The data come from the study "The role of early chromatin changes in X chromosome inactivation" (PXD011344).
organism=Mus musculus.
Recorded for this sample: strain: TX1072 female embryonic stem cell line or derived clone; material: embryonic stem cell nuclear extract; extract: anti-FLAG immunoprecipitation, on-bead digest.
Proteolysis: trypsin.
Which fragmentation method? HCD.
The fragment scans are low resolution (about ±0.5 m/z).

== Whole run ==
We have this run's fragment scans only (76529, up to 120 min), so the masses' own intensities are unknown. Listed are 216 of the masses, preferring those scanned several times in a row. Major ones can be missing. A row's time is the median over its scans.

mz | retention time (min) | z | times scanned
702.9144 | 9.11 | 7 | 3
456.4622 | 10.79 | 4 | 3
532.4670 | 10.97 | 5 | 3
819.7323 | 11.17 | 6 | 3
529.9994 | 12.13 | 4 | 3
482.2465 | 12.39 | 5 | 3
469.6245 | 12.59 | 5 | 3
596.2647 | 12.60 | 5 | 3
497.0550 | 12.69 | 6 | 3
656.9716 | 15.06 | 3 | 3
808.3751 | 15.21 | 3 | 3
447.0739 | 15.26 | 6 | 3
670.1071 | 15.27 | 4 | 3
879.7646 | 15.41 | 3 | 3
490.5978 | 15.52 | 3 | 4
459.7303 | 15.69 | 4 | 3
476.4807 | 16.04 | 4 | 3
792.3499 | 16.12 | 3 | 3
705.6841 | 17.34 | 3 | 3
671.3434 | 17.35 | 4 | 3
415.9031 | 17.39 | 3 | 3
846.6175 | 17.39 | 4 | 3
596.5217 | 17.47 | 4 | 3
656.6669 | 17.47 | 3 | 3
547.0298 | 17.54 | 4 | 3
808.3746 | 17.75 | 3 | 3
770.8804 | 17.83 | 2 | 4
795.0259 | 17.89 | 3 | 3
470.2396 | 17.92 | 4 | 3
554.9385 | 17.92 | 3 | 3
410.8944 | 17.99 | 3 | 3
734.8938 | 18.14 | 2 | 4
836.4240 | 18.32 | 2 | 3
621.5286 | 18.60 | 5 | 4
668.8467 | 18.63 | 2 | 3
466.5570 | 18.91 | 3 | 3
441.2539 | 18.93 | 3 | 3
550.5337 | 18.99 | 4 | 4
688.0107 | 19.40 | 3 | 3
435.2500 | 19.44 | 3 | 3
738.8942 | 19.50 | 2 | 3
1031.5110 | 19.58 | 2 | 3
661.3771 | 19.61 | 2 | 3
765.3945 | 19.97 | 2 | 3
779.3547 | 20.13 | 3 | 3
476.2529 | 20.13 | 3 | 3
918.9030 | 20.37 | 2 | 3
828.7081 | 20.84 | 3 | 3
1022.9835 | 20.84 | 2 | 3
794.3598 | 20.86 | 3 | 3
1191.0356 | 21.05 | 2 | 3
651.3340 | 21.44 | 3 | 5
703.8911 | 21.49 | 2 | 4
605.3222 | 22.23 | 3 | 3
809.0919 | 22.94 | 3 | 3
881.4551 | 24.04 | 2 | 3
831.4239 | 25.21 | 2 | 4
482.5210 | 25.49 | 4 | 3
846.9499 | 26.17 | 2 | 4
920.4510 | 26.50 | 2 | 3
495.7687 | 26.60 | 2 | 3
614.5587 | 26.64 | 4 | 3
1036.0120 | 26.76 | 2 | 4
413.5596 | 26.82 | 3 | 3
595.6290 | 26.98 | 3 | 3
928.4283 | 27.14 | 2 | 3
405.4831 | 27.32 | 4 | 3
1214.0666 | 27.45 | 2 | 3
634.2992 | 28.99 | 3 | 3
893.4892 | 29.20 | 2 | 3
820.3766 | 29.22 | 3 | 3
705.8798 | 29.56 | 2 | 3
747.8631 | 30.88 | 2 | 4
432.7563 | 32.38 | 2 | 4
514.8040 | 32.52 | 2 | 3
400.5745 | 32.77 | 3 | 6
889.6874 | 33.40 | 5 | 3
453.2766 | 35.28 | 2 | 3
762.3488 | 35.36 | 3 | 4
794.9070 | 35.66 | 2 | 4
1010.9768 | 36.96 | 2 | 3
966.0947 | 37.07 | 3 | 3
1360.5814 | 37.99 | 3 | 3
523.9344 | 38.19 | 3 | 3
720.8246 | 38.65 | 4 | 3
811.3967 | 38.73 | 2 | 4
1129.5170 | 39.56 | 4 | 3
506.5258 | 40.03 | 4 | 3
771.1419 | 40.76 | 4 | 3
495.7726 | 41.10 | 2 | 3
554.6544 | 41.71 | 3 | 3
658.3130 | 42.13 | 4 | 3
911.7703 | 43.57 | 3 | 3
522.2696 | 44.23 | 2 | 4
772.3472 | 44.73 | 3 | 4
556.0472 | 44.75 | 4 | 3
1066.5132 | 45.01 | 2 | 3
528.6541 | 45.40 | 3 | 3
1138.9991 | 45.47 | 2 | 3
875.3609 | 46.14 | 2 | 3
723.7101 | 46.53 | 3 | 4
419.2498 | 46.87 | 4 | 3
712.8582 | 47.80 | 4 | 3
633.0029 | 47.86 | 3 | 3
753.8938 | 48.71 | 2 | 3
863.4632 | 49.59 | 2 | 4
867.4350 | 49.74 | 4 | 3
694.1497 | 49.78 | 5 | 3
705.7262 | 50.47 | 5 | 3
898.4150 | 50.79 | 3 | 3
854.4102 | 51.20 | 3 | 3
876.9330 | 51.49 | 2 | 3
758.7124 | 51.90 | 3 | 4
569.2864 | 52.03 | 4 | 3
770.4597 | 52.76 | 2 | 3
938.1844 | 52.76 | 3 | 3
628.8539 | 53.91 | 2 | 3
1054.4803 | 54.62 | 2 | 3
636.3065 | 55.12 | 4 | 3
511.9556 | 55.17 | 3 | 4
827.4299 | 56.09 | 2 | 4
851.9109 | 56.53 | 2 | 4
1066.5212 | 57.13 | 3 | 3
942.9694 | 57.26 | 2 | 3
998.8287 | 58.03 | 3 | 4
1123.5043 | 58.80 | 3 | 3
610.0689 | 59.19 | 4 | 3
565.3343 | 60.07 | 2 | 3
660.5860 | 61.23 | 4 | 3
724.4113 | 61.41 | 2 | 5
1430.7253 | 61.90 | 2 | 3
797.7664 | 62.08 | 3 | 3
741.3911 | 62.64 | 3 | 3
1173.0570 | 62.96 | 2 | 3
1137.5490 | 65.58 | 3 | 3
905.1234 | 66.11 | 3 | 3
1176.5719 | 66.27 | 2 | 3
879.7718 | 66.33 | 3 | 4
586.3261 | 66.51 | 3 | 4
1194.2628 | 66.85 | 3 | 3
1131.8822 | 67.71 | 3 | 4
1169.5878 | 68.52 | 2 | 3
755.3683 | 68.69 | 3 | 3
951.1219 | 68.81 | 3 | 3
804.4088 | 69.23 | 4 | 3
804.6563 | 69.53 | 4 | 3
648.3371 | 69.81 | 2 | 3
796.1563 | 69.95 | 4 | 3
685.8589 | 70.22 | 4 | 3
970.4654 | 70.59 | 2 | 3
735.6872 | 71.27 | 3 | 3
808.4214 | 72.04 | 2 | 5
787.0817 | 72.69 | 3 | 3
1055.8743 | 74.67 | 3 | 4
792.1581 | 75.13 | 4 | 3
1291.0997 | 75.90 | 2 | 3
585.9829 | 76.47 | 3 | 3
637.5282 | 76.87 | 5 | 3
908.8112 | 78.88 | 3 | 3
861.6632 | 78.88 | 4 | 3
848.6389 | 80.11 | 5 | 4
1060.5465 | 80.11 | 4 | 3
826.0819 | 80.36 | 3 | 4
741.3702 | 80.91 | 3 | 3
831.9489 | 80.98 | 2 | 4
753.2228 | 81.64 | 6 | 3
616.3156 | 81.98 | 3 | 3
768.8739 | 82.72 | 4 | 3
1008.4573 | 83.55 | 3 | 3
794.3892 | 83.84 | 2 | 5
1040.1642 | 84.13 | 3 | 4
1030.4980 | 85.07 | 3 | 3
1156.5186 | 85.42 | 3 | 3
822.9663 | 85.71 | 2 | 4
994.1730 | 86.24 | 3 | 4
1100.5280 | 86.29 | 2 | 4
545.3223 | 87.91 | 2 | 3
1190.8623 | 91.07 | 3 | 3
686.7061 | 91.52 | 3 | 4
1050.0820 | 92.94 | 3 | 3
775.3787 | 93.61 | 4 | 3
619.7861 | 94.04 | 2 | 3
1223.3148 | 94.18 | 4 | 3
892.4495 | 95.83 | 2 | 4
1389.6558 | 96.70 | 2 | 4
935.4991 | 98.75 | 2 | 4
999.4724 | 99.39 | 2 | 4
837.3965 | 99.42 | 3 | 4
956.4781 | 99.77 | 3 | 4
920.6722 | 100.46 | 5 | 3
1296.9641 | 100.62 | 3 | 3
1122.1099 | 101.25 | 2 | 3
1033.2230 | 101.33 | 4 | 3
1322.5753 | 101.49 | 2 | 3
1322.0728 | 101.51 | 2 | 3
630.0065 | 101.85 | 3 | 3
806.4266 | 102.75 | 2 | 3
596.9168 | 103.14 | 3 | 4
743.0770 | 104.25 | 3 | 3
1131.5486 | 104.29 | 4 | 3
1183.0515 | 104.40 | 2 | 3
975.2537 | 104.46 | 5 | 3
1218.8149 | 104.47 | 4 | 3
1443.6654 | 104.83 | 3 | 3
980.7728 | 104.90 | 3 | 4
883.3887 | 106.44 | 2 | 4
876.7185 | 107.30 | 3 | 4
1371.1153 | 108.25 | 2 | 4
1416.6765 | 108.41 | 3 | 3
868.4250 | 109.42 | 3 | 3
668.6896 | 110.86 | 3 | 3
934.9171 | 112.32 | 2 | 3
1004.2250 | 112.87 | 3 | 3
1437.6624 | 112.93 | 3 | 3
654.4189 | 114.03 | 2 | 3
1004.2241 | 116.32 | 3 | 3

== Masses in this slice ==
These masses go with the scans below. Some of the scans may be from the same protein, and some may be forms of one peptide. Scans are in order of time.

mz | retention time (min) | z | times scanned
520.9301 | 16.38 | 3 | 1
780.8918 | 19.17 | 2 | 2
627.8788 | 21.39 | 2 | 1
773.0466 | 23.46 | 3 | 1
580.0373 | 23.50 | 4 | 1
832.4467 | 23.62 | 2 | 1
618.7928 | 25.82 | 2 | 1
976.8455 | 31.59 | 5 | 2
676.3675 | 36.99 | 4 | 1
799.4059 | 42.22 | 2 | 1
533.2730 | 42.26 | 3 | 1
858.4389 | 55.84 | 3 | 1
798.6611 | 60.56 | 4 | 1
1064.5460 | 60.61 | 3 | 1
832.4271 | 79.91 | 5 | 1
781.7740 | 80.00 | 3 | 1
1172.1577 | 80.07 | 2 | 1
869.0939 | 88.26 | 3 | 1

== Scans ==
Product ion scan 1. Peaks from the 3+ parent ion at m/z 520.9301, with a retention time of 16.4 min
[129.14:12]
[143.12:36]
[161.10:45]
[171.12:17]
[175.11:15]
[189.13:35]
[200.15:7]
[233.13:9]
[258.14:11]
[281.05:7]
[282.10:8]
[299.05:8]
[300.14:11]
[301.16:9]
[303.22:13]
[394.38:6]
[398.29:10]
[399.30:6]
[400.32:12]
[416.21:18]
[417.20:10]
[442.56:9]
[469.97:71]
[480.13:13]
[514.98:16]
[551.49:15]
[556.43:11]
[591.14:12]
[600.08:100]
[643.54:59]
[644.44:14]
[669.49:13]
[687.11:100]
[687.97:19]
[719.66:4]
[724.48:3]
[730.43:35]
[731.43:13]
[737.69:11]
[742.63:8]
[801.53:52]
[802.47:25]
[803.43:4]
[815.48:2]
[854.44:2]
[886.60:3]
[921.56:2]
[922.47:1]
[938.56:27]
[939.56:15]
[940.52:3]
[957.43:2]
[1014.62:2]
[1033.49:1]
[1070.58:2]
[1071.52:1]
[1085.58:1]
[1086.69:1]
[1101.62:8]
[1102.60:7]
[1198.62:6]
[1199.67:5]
Best candidate: STSSPYHASNLLQR (very high)
From: Inactive tyrosine-protein kinase PEAK1 (Peak1, Q69Z38)
Peaks accounted for:
161.10 a2
171.12 b2-H2O
175.11 y1
189.13 b2
258.14 b3-H2O
303.22 y2
398.29 y3-H2O
400.32 y10+++
416.21 y3 or b8++
469.97 y8++
514.98 parent-H2O+++
551.49 y9++
600.08 y10++
643.54 y11++ or y5
687.11 y12++
730.43 y6
731.43 y6 isotope
737.69 y13++
801.53 y7
802.47 y7 isotope
938.56 y8
939.56 y8 isotope
1101.62 y9
1102.60 y9 isotope
1198.62 y10
1199.67 y10 isotope

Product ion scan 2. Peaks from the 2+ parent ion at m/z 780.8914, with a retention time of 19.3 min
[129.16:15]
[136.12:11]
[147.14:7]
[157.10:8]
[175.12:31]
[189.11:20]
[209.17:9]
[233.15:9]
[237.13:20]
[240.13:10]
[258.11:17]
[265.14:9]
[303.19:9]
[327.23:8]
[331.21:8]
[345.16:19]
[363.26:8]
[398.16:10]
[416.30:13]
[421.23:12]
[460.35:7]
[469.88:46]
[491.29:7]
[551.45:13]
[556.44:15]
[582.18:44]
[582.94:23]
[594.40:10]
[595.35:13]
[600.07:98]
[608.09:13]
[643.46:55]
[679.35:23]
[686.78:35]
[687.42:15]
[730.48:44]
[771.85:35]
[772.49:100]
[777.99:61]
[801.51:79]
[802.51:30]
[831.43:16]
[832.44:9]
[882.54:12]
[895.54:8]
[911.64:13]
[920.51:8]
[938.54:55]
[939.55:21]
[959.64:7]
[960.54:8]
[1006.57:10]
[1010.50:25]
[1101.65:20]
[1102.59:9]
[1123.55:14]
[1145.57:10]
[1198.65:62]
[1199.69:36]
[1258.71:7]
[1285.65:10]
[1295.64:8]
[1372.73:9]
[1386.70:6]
Same neutral mass as scan 1, at another charge, but 3 min later. The peaks in common include scan 1's y7, y8, y8++, y9, y9++, y10, y10++ and y12++.
Best candidate: STSSPYHASNLLQR (very high)
From: Inactive tyrosine-protein kinase PEAK1 (Peak1, Q69Z38)
Peaks accounted for:
136.12 immonium Y
157.10 y1-H2O
175.12 y1
189.11 b2
258.11 b3-H2O
303.19 y2
345.16 b4-H2O
363.26 b4
416.30 y3
460.35 b5
469.88 y8++
551.45 y9++
595.35 a6
600.07 y10++
643.46 y5
686.78 y12++
730.48 y6
771.85 parent-H2O++
801.51 y7
802.51 y7 isotope
831.43 b8
832.44 b8 isotope
920.51 y8-H2O
938.54 y8
939.55 y8 isotope
1101.65 y9
1102.59 y9 isotope
1145.57 b11
1198.65 y10
1199.69 y10 isotope
1258.71 b12
1285.65 y11
1372.73 y12
1386.70 b13

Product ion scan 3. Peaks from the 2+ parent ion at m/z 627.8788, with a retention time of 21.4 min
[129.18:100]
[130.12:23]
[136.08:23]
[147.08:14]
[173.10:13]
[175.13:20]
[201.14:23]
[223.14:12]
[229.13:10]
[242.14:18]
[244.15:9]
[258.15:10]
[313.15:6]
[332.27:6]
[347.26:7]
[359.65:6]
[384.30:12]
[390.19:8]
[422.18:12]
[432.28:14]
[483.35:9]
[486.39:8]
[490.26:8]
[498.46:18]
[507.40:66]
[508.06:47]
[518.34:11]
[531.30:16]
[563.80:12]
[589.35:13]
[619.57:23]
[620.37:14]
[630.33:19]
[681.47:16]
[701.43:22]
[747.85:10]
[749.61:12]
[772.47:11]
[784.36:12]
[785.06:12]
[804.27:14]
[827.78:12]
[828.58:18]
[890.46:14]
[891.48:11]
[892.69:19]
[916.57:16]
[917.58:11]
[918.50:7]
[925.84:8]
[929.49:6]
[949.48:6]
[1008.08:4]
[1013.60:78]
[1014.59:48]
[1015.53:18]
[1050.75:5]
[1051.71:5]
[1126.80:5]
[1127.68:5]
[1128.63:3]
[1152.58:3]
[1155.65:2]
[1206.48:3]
Best candidate: KLPGSAAVVGVTR (very high)
From: Death-inducer obliterator 1 (Dido1, Q8C9B9)
Peaks accounted for:
175.13 y1
242.14 b2
258.15 y2-H2O
313.15 b7++
432.28 y4
483.35 b5
490.26 b11++
498.46 y11-H2O++
507.40 y11++
531.30 y5
563.80 y12++
630.33 y6
701.43 y7
772.47 y8
916.57 y10
917.58 y10 isotope
1013.60 y11
1014.59 y11 isotope
1126.80 y12

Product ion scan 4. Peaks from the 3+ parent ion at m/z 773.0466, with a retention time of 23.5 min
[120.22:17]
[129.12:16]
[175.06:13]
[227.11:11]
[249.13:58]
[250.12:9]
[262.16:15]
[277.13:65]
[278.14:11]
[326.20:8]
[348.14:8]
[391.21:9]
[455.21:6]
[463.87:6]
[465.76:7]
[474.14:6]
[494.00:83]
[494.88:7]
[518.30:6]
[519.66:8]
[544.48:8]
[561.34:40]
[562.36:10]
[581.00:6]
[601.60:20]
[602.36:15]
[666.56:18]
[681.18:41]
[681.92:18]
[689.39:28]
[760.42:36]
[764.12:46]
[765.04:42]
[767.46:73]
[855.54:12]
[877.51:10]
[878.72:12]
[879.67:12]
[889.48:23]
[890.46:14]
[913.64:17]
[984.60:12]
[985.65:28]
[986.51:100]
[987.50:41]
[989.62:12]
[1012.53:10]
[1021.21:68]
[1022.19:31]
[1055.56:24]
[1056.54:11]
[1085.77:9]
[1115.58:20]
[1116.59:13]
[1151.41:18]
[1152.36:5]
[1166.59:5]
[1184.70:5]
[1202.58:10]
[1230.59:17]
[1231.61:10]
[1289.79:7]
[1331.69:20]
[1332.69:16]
Best candidate: FEAGSKEKPLDEPEAQGLESR (very high)
From: Death-inducer obliterator 1 (Dido1, Q8C9B9)
Peaks accounted for:
175.06 y1
249.13 a2
262.16 y2
277.13 b2
348.14 b3
391.21 y3
474.14 b5-H2O
494.00 y9++
544.48 b10++
561.34 y5
562.36 y5 isotope
666.56 b12++
681.18 y19+++
689.39 y6
760.42 y7
767.46 parent-H2O+++
877.51 b8
889.48 y8
890.46 y8 isotope
913.64 y16++
985.65 y18++
986.51 y9
987.50 y9 isotope
1021.21 y19++
1085.77 y20++
1115.58 y10
1116.59 y10 isotope
1184.70 b11-H2O
1202.58 b11
1230.59 y11
1231.61 y11 isotope
1331.69 b12
1332.69 b12 isotope

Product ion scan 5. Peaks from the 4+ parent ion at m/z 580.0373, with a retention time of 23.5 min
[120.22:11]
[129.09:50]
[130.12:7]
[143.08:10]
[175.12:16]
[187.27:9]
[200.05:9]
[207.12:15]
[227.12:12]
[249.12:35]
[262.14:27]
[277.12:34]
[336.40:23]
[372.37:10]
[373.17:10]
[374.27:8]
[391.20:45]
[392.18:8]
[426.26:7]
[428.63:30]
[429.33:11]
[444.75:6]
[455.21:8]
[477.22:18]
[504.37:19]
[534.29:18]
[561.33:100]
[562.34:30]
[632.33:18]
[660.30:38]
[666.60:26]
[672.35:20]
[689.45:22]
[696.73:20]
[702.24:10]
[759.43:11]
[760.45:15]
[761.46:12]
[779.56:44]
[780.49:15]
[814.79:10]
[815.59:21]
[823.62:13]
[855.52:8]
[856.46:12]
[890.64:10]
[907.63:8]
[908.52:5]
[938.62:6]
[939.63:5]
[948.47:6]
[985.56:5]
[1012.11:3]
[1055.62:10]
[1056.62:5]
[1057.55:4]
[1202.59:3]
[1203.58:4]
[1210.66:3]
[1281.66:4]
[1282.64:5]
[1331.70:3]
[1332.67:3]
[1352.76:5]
The same neutral mass as scan 4, in a different charge state and at about the same time. Recurring here: that scan's b12++, y1, y2, y3, y5, y6, y7 and y18++.
Best candidate: FEAGSKEKPLDEPEAQGLESR (very high)
From: Death-inducer obliterator 1 (Dido1, Q8C9B9)
Peaks accounted for:
175.12 y1
249.12 a2
262.14 y2
277.12 b2
373.17 y3-H2O
391.20 y3
392.18 y3 isotope
477.22 b13+++
504.37 y4
561.33 y5
562.34 y5 isotope
666.60 b12++
672.35 y12++ or y6-NH3
689.45 y6
760.45 y7
779.56 b14++
814.79 b15++
907.63 b17++
985.56 y18++
1012.11 y19-H2O++
1202.59 b11
1331.70 b12
1332.67 b12 isotope

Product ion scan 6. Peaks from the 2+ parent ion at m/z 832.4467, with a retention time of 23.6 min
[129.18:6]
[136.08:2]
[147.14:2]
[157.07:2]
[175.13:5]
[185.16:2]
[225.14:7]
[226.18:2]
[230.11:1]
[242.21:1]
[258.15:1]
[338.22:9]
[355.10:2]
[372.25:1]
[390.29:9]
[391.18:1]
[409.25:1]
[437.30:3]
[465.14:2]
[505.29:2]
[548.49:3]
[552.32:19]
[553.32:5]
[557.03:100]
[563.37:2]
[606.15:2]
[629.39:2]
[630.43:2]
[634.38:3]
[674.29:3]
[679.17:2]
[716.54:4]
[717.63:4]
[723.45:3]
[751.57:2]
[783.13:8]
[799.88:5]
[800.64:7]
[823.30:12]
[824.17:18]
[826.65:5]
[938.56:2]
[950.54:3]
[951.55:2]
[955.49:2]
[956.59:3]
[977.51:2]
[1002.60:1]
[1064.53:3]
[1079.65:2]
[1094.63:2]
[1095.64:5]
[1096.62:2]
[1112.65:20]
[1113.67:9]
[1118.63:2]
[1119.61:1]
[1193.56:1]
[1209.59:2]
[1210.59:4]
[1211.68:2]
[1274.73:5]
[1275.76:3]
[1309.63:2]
Best candidate: SHLVDPQILRDQSR (very high)
From: Inactive tyrosine-protein kinase PEAK1 (Peak1, Q69Z38)
Peaks accounted for:
175.13 y1
225.14 b2
338.22 b3
390.29 y3
391.18 y3 isotope
437.30 b4
505.29 y4
552.32 b5
553.32 b5 isotope
557.03 y9++
823.30 parent-H2O++
1094.63 y9-H2O
1095.64 y9-NH3
1096.62 y9-NH3 isotope
1112.65 y9
1113.67 y9 isotope
1210.59 y10-NH3
1211.68 y10-NH3 isotope
1274.73 b11
1275.76 b11 isotope

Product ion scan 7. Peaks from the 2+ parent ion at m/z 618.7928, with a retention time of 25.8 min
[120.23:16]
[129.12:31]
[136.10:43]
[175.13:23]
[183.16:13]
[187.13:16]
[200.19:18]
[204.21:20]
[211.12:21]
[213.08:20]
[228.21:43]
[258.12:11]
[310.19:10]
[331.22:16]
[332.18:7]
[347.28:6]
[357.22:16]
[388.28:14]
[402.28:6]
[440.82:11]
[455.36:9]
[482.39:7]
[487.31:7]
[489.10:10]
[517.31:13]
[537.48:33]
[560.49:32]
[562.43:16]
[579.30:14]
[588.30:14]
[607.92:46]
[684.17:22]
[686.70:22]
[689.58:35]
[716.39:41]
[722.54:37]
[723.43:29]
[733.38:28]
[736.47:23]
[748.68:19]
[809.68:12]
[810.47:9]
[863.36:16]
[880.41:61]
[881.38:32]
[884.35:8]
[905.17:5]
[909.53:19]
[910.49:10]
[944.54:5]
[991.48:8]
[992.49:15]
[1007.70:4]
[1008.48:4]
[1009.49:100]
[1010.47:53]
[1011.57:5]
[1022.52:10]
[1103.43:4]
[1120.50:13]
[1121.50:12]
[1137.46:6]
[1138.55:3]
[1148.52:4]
Best candidate: VQEFNNCLNR (very high)
From: Inactive tyrosine-protein kinase PEAK1 (Peak1, Q69Z38)
Peaks accounted for:
120.23 immonium F
175.13 y1
200.19 a2
211.12 b2-NH3
228.21 b2
310.19 y5++
357.22 b3
402.28 y3
440.82 y7++
716.39 y6-NH3
733.38 y6
880.41 y7
881.38 y7 isotope
991.48 y8-H2O
992.49 y8-NH3
1009.49 y8
1010.47 y8 isotope
1120.50 y9-NH3
1137.46 y9
1138.55 y9 isotope

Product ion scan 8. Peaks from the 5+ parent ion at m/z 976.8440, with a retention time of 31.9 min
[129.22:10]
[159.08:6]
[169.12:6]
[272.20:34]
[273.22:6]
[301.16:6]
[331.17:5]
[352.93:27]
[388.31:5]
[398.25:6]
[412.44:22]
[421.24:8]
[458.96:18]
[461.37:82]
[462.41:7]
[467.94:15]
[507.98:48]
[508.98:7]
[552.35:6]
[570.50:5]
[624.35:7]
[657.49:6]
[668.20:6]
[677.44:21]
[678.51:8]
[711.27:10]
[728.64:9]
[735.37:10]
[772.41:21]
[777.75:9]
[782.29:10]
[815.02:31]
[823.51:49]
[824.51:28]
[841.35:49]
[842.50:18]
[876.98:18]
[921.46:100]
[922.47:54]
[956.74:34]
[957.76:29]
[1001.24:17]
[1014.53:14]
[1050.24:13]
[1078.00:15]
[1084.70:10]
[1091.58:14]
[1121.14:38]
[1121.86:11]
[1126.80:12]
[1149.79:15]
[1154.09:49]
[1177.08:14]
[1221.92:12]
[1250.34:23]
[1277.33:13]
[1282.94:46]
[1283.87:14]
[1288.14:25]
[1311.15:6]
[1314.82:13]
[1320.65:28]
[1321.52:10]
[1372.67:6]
Best candidate: no confident match

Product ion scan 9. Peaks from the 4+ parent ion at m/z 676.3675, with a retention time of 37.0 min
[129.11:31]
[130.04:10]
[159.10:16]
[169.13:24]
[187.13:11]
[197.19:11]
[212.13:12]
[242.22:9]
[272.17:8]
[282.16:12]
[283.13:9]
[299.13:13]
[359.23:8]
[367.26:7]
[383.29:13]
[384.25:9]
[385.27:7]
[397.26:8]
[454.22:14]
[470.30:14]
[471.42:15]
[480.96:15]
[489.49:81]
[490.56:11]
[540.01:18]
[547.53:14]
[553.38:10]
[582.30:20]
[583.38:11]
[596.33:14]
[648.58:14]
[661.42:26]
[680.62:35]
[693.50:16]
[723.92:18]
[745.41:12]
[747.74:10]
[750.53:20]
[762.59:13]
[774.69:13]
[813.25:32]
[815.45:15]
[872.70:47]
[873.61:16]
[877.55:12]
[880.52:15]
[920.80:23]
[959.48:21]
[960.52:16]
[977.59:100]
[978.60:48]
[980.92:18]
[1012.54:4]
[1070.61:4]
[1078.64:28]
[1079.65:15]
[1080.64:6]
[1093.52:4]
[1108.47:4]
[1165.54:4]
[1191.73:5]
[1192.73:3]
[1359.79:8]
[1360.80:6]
Best candidate: IKGSSSTPNSPVTSPALTPGQINAHLK (very high)
From: Inactive tyrosine-protein kinase PEAK1 (Peak1, Q69Z38)
Peaks accounted for:
129.11 y1-H2O
242.22 b2
282.16 b3-NH3
299.13 b3
397.26 y3
454.22 y13+++
489.49 y9++
540.01 y10++
582.30 y5
596.33 y11++
661.42 b7
680.62 y13++
723.92 y14++
774.69 y15++
813.25 b17++
872.70 y17++
880.52 y8
959.48 b10
977.59 y9
978.60 y9 isotope
1012.54 y20-H2O++
1078.64 y10
1079.65 y10 isotope
1191.73 y11
1192.73 y11 isotope
1359.79 y13
1360.80 y13 isotope

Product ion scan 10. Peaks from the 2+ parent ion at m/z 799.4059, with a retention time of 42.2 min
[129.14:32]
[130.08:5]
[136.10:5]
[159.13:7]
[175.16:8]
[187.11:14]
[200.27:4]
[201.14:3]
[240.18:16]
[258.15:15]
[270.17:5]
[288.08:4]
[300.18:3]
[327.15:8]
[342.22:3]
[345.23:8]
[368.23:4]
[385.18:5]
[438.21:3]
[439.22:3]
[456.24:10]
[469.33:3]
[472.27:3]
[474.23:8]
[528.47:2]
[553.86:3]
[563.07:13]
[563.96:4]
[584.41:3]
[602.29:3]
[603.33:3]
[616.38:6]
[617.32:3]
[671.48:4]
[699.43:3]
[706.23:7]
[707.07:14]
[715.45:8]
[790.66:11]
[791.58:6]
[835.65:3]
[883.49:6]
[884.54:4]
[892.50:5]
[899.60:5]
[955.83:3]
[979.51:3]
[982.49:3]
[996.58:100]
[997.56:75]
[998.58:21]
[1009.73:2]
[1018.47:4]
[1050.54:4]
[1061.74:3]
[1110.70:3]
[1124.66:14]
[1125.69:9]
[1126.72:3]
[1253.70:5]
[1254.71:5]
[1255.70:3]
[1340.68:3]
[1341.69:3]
Best candidate: GEASEKPAIVFMYR (very high)
From: Inactive tyrosine-protein kinase PEAK1 (Peak1, Q69Z38)
Peaks accounted for:
136.10 immonium Y
159.13 a2
175.16 y1
187.11 b2
240.18 b3-H2O
258.15 b3
327.15 b4-H2O
345.23 b4
456.24 b5-H2O
469.33 y3
474.23 b5
563.07 y9++
584.41 b6-H2O
602.29 b6
616.38 y4
617.32 y4 isotope
699.43 b7
715.45 y5
790.66 parent-H2O++
883.49 b9
884.54 b9 isotope
899.60 y7
979.51 y8-NH3
982.49 b10
996.58 y8
997.56 y8 isotope
1124.66 y9
1125.69 y9 isotope
1253.70 y10
1254.71 y10 isotope
1340.68 y11
1341.69 y11 isotope

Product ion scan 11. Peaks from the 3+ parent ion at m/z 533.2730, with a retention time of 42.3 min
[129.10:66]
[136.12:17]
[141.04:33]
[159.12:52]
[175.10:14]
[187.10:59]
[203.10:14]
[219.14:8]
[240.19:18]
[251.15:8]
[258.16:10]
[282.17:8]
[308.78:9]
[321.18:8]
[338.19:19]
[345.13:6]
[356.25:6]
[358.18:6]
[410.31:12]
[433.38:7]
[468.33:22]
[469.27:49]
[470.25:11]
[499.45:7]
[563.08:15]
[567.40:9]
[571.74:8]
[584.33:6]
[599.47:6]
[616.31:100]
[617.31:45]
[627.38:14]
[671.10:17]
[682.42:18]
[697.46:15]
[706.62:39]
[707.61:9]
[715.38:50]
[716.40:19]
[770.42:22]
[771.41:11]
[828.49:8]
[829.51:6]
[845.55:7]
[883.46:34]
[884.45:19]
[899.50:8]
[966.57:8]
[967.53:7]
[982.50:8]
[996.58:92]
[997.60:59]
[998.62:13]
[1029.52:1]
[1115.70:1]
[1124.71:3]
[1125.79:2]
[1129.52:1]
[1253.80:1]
Same neutral mass as scan 10, at another charge and at about the same time. Recurring here: scan 10's y3, y4, y5, y7, y8, y9, y9++ and y10.
Best candidate: GEASEKPAIVFMYR (very high)
From: Inactive tyrosine-protein kinase PEAK1 (Peak1, Q69Z38)
Peaks accounted for:
136.12 immonium Y
159.12 a2
175.10 y1
187.10 b2
240.19 b3-H2O
258.16 b3
308.78 y4++
321.18 y2-NH3
338.19 y2
345.13 b4
358.18 y5++
433.38 b9-H2O++
469.27 y3
470.25 y3 isotope
563.08 y9++
584.33 b6-H2O
616.31 y4
617.31 y4 isotope
627.38 y10++
671.10 y11++
697.46 y12-H2O++ or y5-H2O
706.62 y12++
715.38 y5
716.40 y5 isotope
770.42 b8
771.41 b8 isotope
828.49 y6
883.46 b9
884.45 b9 isotope
899.50 y7
982.50 b10
996.58 y8
997.60 y8 isotope
1124.71 y9
1125.79 y9 isotope
1129.52 b11
1253.80 y10

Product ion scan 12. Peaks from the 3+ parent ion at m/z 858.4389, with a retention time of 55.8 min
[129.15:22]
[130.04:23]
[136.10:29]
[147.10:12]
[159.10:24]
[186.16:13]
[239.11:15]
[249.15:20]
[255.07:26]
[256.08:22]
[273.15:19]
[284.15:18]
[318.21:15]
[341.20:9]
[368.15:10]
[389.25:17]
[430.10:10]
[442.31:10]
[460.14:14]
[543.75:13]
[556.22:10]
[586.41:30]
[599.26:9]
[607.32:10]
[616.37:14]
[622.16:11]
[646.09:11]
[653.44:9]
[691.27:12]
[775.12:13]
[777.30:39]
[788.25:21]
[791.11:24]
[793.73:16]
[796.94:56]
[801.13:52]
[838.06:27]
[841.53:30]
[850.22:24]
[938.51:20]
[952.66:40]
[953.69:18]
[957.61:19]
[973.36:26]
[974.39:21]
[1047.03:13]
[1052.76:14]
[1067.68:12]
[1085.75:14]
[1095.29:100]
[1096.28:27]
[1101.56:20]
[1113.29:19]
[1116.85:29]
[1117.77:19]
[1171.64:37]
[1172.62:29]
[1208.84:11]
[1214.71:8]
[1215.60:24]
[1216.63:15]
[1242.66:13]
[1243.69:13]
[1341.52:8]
Best candidate: no peptide assigned

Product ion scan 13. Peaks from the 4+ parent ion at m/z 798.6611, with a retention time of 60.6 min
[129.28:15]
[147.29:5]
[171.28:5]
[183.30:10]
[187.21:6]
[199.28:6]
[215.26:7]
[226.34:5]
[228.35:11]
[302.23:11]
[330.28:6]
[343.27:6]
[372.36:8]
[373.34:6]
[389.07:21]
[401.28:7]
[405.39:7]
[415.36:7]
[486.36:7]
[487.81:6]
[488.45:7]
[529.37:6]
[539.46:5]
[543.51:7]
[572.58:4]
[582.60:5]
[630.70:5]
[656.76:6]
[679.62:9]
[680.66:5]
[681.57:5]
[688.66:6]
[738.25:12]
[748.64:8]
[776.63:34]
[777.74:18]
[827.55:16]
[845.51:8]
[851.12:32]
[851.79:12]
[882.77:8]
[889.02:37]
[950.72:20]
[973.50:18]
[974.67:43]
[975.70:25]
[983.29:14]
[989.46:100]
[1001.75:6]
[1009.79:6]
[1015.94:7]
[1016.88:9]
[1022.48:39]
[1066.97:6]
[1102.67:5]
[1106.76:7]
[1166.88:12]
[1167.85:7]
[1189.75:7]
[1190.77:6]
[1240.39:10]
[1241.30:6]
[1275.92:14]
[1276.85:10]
Best candidate: GAVDDAIAFGEKTDQEGLNASQPTPPPLPKK (very high)
From: Inactive tyrosine-protein kinase PEAK1 (Peak1, Q69Z38)
Peaks accounted for:
129.28 b2
147.29 y1
228.35 b3
343.27 b4
372.36 y3
389.07 y7++
529.37 b6
582.60 y5
679.62 y6
680.66 y6 isotope
776.63 y7
777.74 y7 isotope
827.55 y23+++
851.12 y24+++
974.67 y9
975.70 y9 isotope
1009.79 y19++
1166.88 y22++
1189.75 y11
1190.77 y11 isotope
1240.39 y23++
1275.92 y24++ or b13

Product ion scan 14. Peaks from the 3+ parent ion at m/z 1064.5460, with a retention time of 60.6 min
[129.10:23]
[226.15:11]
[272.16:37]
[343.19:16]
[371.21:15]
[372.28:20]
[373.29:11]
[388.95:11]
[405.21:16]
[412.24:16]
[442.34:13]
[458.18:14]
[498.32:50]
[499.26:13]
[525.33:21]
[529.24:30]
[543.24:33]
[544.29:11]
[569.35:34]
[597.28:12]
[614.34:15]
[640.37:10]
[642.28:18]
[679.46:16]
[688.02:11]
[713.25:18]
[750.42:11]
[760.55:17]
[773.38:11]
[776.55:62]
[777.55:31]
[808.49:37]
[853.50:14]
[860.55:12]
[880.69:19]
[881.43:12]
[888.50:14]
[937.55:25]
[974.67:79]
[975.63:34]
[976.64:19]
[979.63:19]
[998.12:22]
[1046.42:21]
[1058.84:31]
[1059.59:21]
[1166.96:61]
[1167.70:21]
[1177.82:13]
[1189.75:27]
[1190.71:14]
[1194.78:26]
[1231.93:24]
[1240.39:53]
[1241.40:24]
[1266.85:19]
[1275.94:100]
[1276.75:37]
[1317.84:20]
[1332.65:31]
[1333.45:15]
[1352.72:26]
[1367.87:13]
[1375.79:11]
Same neutral mass as scan 13, at another charge and at about the same time. The peaks in common include scan 13's y3, y6, y7, y7++, y9, y11, y22++ and y23++.
Best candidate: GAVDDAIAFGEKTDQEGLNASQPTPPPLPKK (very high)
From: Inactive tyrosine-protein kinase PEAK1 (Peak1, Q69Z38)
Peaks accounted for:
129.10 b2
343.19 b4
372.28 y3
388.95 y7++
458.18 b5
529.24 b6
614.34 a7
642.28 b7
679.46 y6
688.02 y13++
713.25 b8
773.38 y15++
776.55 y7
777.55 y7 isotope
860.55 b9 or y8-NH3
974.67 y9
975.63 y9 isotope
1046.42 b11
1058.84 parent-H2O+++
1166.96 y22++
1189.75 y11
1190.71 y11 isotope
1240.39 y23++
1266.85 y24-H2O++
1275.94 y24++
1332.65 y25++
1367.87 y26++

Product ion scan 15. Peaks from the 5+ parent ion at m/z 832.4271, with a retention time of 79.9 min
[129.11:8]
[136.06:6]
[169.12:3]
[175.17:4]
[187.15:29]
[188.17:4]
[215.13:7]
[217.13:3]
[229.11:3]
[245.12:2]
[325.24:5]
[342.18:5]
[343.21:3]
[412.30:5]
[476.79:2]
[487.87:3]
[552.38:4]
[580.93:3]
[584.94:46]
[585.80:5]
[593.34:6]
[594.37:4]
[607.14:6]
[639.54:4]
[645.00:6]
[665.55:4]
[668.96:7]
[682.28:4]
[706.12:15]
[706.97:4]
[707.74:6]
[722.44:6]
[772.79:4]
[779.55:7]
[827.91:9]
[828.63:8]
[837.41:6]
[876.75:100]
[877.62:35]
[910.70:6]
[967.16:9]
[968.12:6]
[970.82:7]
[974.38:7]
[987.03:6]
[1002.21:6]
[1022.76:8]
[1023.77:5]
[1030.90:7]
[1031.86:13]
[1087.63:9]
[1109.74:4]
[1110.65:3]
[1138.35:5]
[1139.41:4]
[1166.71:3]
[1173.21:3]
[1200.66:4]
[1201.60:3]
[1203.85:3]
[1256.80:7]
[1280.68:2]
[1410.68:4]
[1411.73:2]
Best candidate: TIPVKSPNLSEIKFN[Deamidated]SYNNAGMPPFPIIIHDEPSYAR (very low); alternatively TIPVKSPN[Deamidated]LSEIKFNSYNNAGMPPFPIIIHDEPSYAR (very low); alternatively TIPVKSPNLSEIKFNSYNNAGMPPFPIIIHDEPSYAR at M+1 (very low); alternatively TIPVKSPNLSEIKFNSYN[Deamidated]NAGMPPFPIIIHDEPSYAR (very low)
From: Inactive tyrosine-protein kinase PEAK1 (Peak1, Q69Z38), if the peptide is right
Peaks accounted for under the best match:
136.06 immonium Y
175.17 y1
187.15 a2
215.13 b2
229.11 y2-NH3
487.87 y8++
593.34 y5
706.12 y12++
722.44 y6
779.55 y13++
827.91 y14++
876.75 y15++
974.38 y8
1087.63 y9
1166.71 b11
1200.66 y10
1410.68 y12
1411.73 y12 isotope

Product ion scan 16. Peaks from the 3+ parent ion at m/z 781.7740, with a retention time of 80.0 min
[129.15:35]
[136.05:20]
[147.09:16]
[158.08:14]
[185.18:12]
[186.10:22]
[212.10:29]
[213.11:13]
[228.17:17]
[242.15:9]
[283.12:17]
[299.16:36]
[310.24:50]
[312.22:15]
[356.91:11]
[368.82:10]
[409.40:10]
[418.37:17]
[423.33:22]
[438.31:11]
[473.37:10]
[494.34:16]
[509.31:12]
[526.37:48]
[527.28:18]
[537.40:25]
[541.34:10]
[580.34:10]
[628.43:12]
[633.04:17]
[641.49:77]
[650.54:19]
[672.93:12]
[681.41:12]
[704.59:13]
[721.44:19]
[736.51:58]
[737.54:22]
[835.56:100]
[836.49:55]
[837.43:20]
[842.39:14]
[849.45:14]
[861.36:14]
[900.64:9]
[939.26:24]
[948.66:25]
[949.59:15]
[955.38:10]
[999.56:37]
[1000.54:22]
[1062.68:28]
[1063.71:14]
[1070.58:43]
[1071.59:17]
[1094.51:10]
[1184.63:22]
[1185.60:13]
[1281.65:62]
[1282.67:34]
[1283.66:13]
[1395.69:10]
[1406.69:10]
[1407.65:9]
Best candidate: NAIKVPIVINPNAYDNLAIYK (very high)
From: Inactive tyrosine-protein kinase PEAK1 (Peak1, Q69Z38)
Peaks accounted for:
129.15 y1-H2O
136.05 immonium Y
147.09 y1
158.08 a2
186.10 b2
299.16 b3
310.24 y2
312.22 b6++
368.82 b7++
418.37 b8++
423.33 y3
494.34 y4
509.31 b5-NH3
526.37 b5
527.28 b5 isotope
580.34 b11++
628.43 b12-H2O++
641.49 y11++
672.93 b13++
721.44 y6
736.51 b7
737.54 b7 isotope
835.56 b8
836.49 y7
837.43 y7 isotope
861.36 y15++
900.64 y16-H2O++
948.66 b9
949.59 b9 isotope
999.56 y8
1000.54 y8 isotope
1062.68 b10
1063.71 b10 isotope
1070.58 y9
1071.59 y9 isotope
1184.63 y10
1185.60 y10 isotope
1281.65 y11
1282.67 y11 isotope
1395.69 y12

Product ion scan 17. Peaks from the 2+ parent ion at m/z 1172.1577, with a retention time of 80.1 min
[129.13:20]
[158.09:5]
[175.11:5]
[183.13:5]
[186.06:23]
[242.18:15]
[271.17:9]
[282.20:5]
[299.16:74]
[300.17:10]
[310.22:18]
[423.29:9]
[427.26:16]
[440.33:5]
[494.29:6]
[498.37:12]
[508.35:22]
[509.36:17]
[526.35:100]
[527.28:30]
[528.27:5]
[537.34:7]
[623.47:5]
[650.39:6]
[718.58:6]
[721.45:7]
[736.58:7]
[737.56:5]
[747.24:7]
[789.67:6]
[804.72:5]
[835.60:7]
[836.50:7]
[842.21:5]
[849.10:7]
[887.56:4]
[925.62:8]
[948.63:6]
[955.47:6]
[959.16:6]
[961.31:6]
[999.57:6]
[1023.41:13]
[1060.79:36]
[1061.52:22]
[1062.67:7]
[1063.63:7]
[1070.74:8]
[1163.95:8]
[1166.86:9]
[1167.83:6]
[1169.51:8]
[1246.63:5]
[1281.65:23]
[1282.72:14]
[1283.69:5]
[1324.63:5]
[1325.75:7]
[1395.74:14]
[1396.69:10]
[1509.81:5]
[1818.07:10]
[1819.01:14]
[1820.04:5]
Same neutral mass as scan 16, at another charge and at about the same time. Shared peaks include scan 16's y2, y3, y4, y6, y7, y8, y11 and y12.
Best candidate: NAIKVPIVINPNAYDNLAIYK (very high)
From: Inactive tyrosine-protein kinase PEAK1 (Peak1, Q69Z38)
Peaks accounted for:
129.13 y1-H2O
158.09 a2
186.06 b2
271.17 a3
282.20 b3-NH3
299.16 b3
310.22 y2
423.29 y3
427.26 b4
494.29 y4
498.37 a5
508.35 b5-H2O
526.35 b5
527.28 b5 isotope
623.47 b6
718.58 b7-H2O
721.45 y6
736.58 b7
804.72 y14++
835.60 b8
836.50 y7
925.62 b17++
948.63 b9
959.16 y17++
999.57 y8
1023.41 y18++
1062.67 b10
1163.95 parent-NH3++
1281.65 y11
1282.72 y11 isotope
1395.74 y12
1396.69 y12 isotope
1818.07 y16
1819.01 y16 isotope

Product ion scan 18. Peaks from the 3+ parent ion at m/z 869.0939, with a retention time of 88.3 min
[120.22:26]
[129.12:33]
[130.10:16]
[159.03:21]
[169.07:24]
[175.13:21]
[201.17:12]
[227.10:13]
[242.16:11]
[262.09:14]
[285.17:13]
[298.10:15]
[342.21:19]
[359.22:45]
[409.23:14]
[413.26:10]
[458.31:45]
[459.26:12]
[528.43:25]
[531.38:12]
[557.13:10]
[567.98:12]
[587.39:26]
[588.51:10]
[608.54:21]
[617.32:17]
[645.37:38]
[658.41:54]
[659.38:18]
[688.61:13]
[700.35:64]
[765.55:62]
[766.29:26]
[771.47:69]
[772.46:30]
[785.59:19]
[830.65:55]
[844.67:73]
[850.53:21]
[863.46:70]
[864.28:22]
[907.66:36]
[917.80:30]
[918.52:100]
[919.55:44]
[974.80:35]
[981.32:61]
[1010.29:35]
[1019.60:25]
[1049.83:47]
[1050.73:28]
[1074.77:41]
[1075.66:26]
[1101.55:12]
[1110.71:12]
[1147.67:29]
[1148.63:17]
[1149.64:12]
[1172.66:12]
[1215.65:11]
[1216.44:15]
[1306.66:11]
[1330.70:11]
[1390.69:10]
Best candidate: [Gln->pyro-Glu]-QSLPVHFNIQQDCGHFLAEVPSR (very high)
From: Inactive tyrosine-protein kinase PEAK1 (Peak1, Q69Z38)
Peaks accounted for:
120.22 immonium F
175.13 y1
262.09 y2
342.21 y3-NH3
359.22 y3
409.23 b4
458.31 y4
459.26 y4 isotope
528.43 y9++
587.39 y5
588.51 y5 isotope
608.54 y11++
645.37 b6
658.41 y6
659.38 y6 isotope
700.35 y18+++
765.55 y20+++
771.47 y7
772.46 y7 isotope
844.67 b15++
850.53 y15++
863.46 parent-H2O+++
907.66 y16++
917.80 b16++
918.52 y8
919.55 y8 isotope
974.80 b17++
981.32 y17++
1010.29 b18++
1019.60 b9
1049.83 y18++
1074.77 b19++
1147.67 b10 or y20++
1172.66 b21++
1215.65 y11
1216.44 b22++
1330.70 y12
1390.69 b12

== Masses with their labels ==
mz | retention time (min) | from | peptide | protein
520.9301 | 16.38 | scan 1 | STSSPYHASNLLQR | Peak1
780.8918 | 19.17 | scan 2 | STSSPYHASNLLQR | Peak1
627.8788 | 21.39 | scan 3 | KLPGSAAVVGVTR | Dido1
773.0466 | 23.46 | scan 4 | FEAGSKEKPLDEPEAQGLESR | Dido1
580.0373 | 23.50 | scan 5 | FEAGSKEKPLDEPEAQGLESR | Dido1
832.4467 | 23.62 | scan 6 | SHLVDPQILRDQSR | Peak1
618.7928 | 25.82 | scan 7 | VQEFNNCLNR | Peak1
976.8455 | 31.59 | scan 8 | unknown | -
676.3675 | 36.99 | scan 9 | IKGSSSTPNSPVTSPALTPGQINAHLK | Peak1
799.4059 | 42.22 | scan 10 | GEASEKPAIVFMYR | Peak1
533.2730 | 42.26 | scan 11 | GEASEKPAIVFMYR | Peak1
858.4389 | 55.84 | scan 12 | unknown | -
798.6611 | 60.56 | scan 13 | GAVDDAIAFGEKTDQEGLNASQPTPPPLPKK | Peak1
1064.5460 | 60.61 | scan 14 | GAVDDAIAFGEKTDQEGLNASQPTPPPLPKK | Peak1
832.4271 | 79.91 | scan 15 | TIPVKSPNLSEIKFN[Deamidated]SYNNAGMPPFPIIIHDEPSYAR (only a guess) | Peak1, if the peptide is right
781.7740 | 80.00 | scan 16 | NAIKVPIVINPNAYDNLAIYK | Peak1
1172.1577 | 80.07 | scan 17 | NAIKVPIVINPNAYDNLAIYK | Peak1
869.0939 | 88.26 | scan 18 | [Gln->pyro-Glu]-QSLPVHFNIQQDCGHFLAEVPSR | Peak1

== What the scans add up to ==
- Scans 1, 2, 6, 7, 9, 10, 11, 13, 14, 16, 17 and 18: 8 peptides of Inactive tyrosine-protein kinase PEAK1 (Peak1, Q69Z38). These scans cover residues 495-521, 619-639, 703-712, 874-887, 978-991, 1118-1148, 1368-1390 and 1552-1565 of its 1735 residues. Scan 15 may belong here too.
- Scans 3, 4 and 5: 2 peptides of Death-inducer obliterator 1 (Dido1, Q8C9B9). These scans cover residues 624-636 and 2103-2123 of its 2256 residues.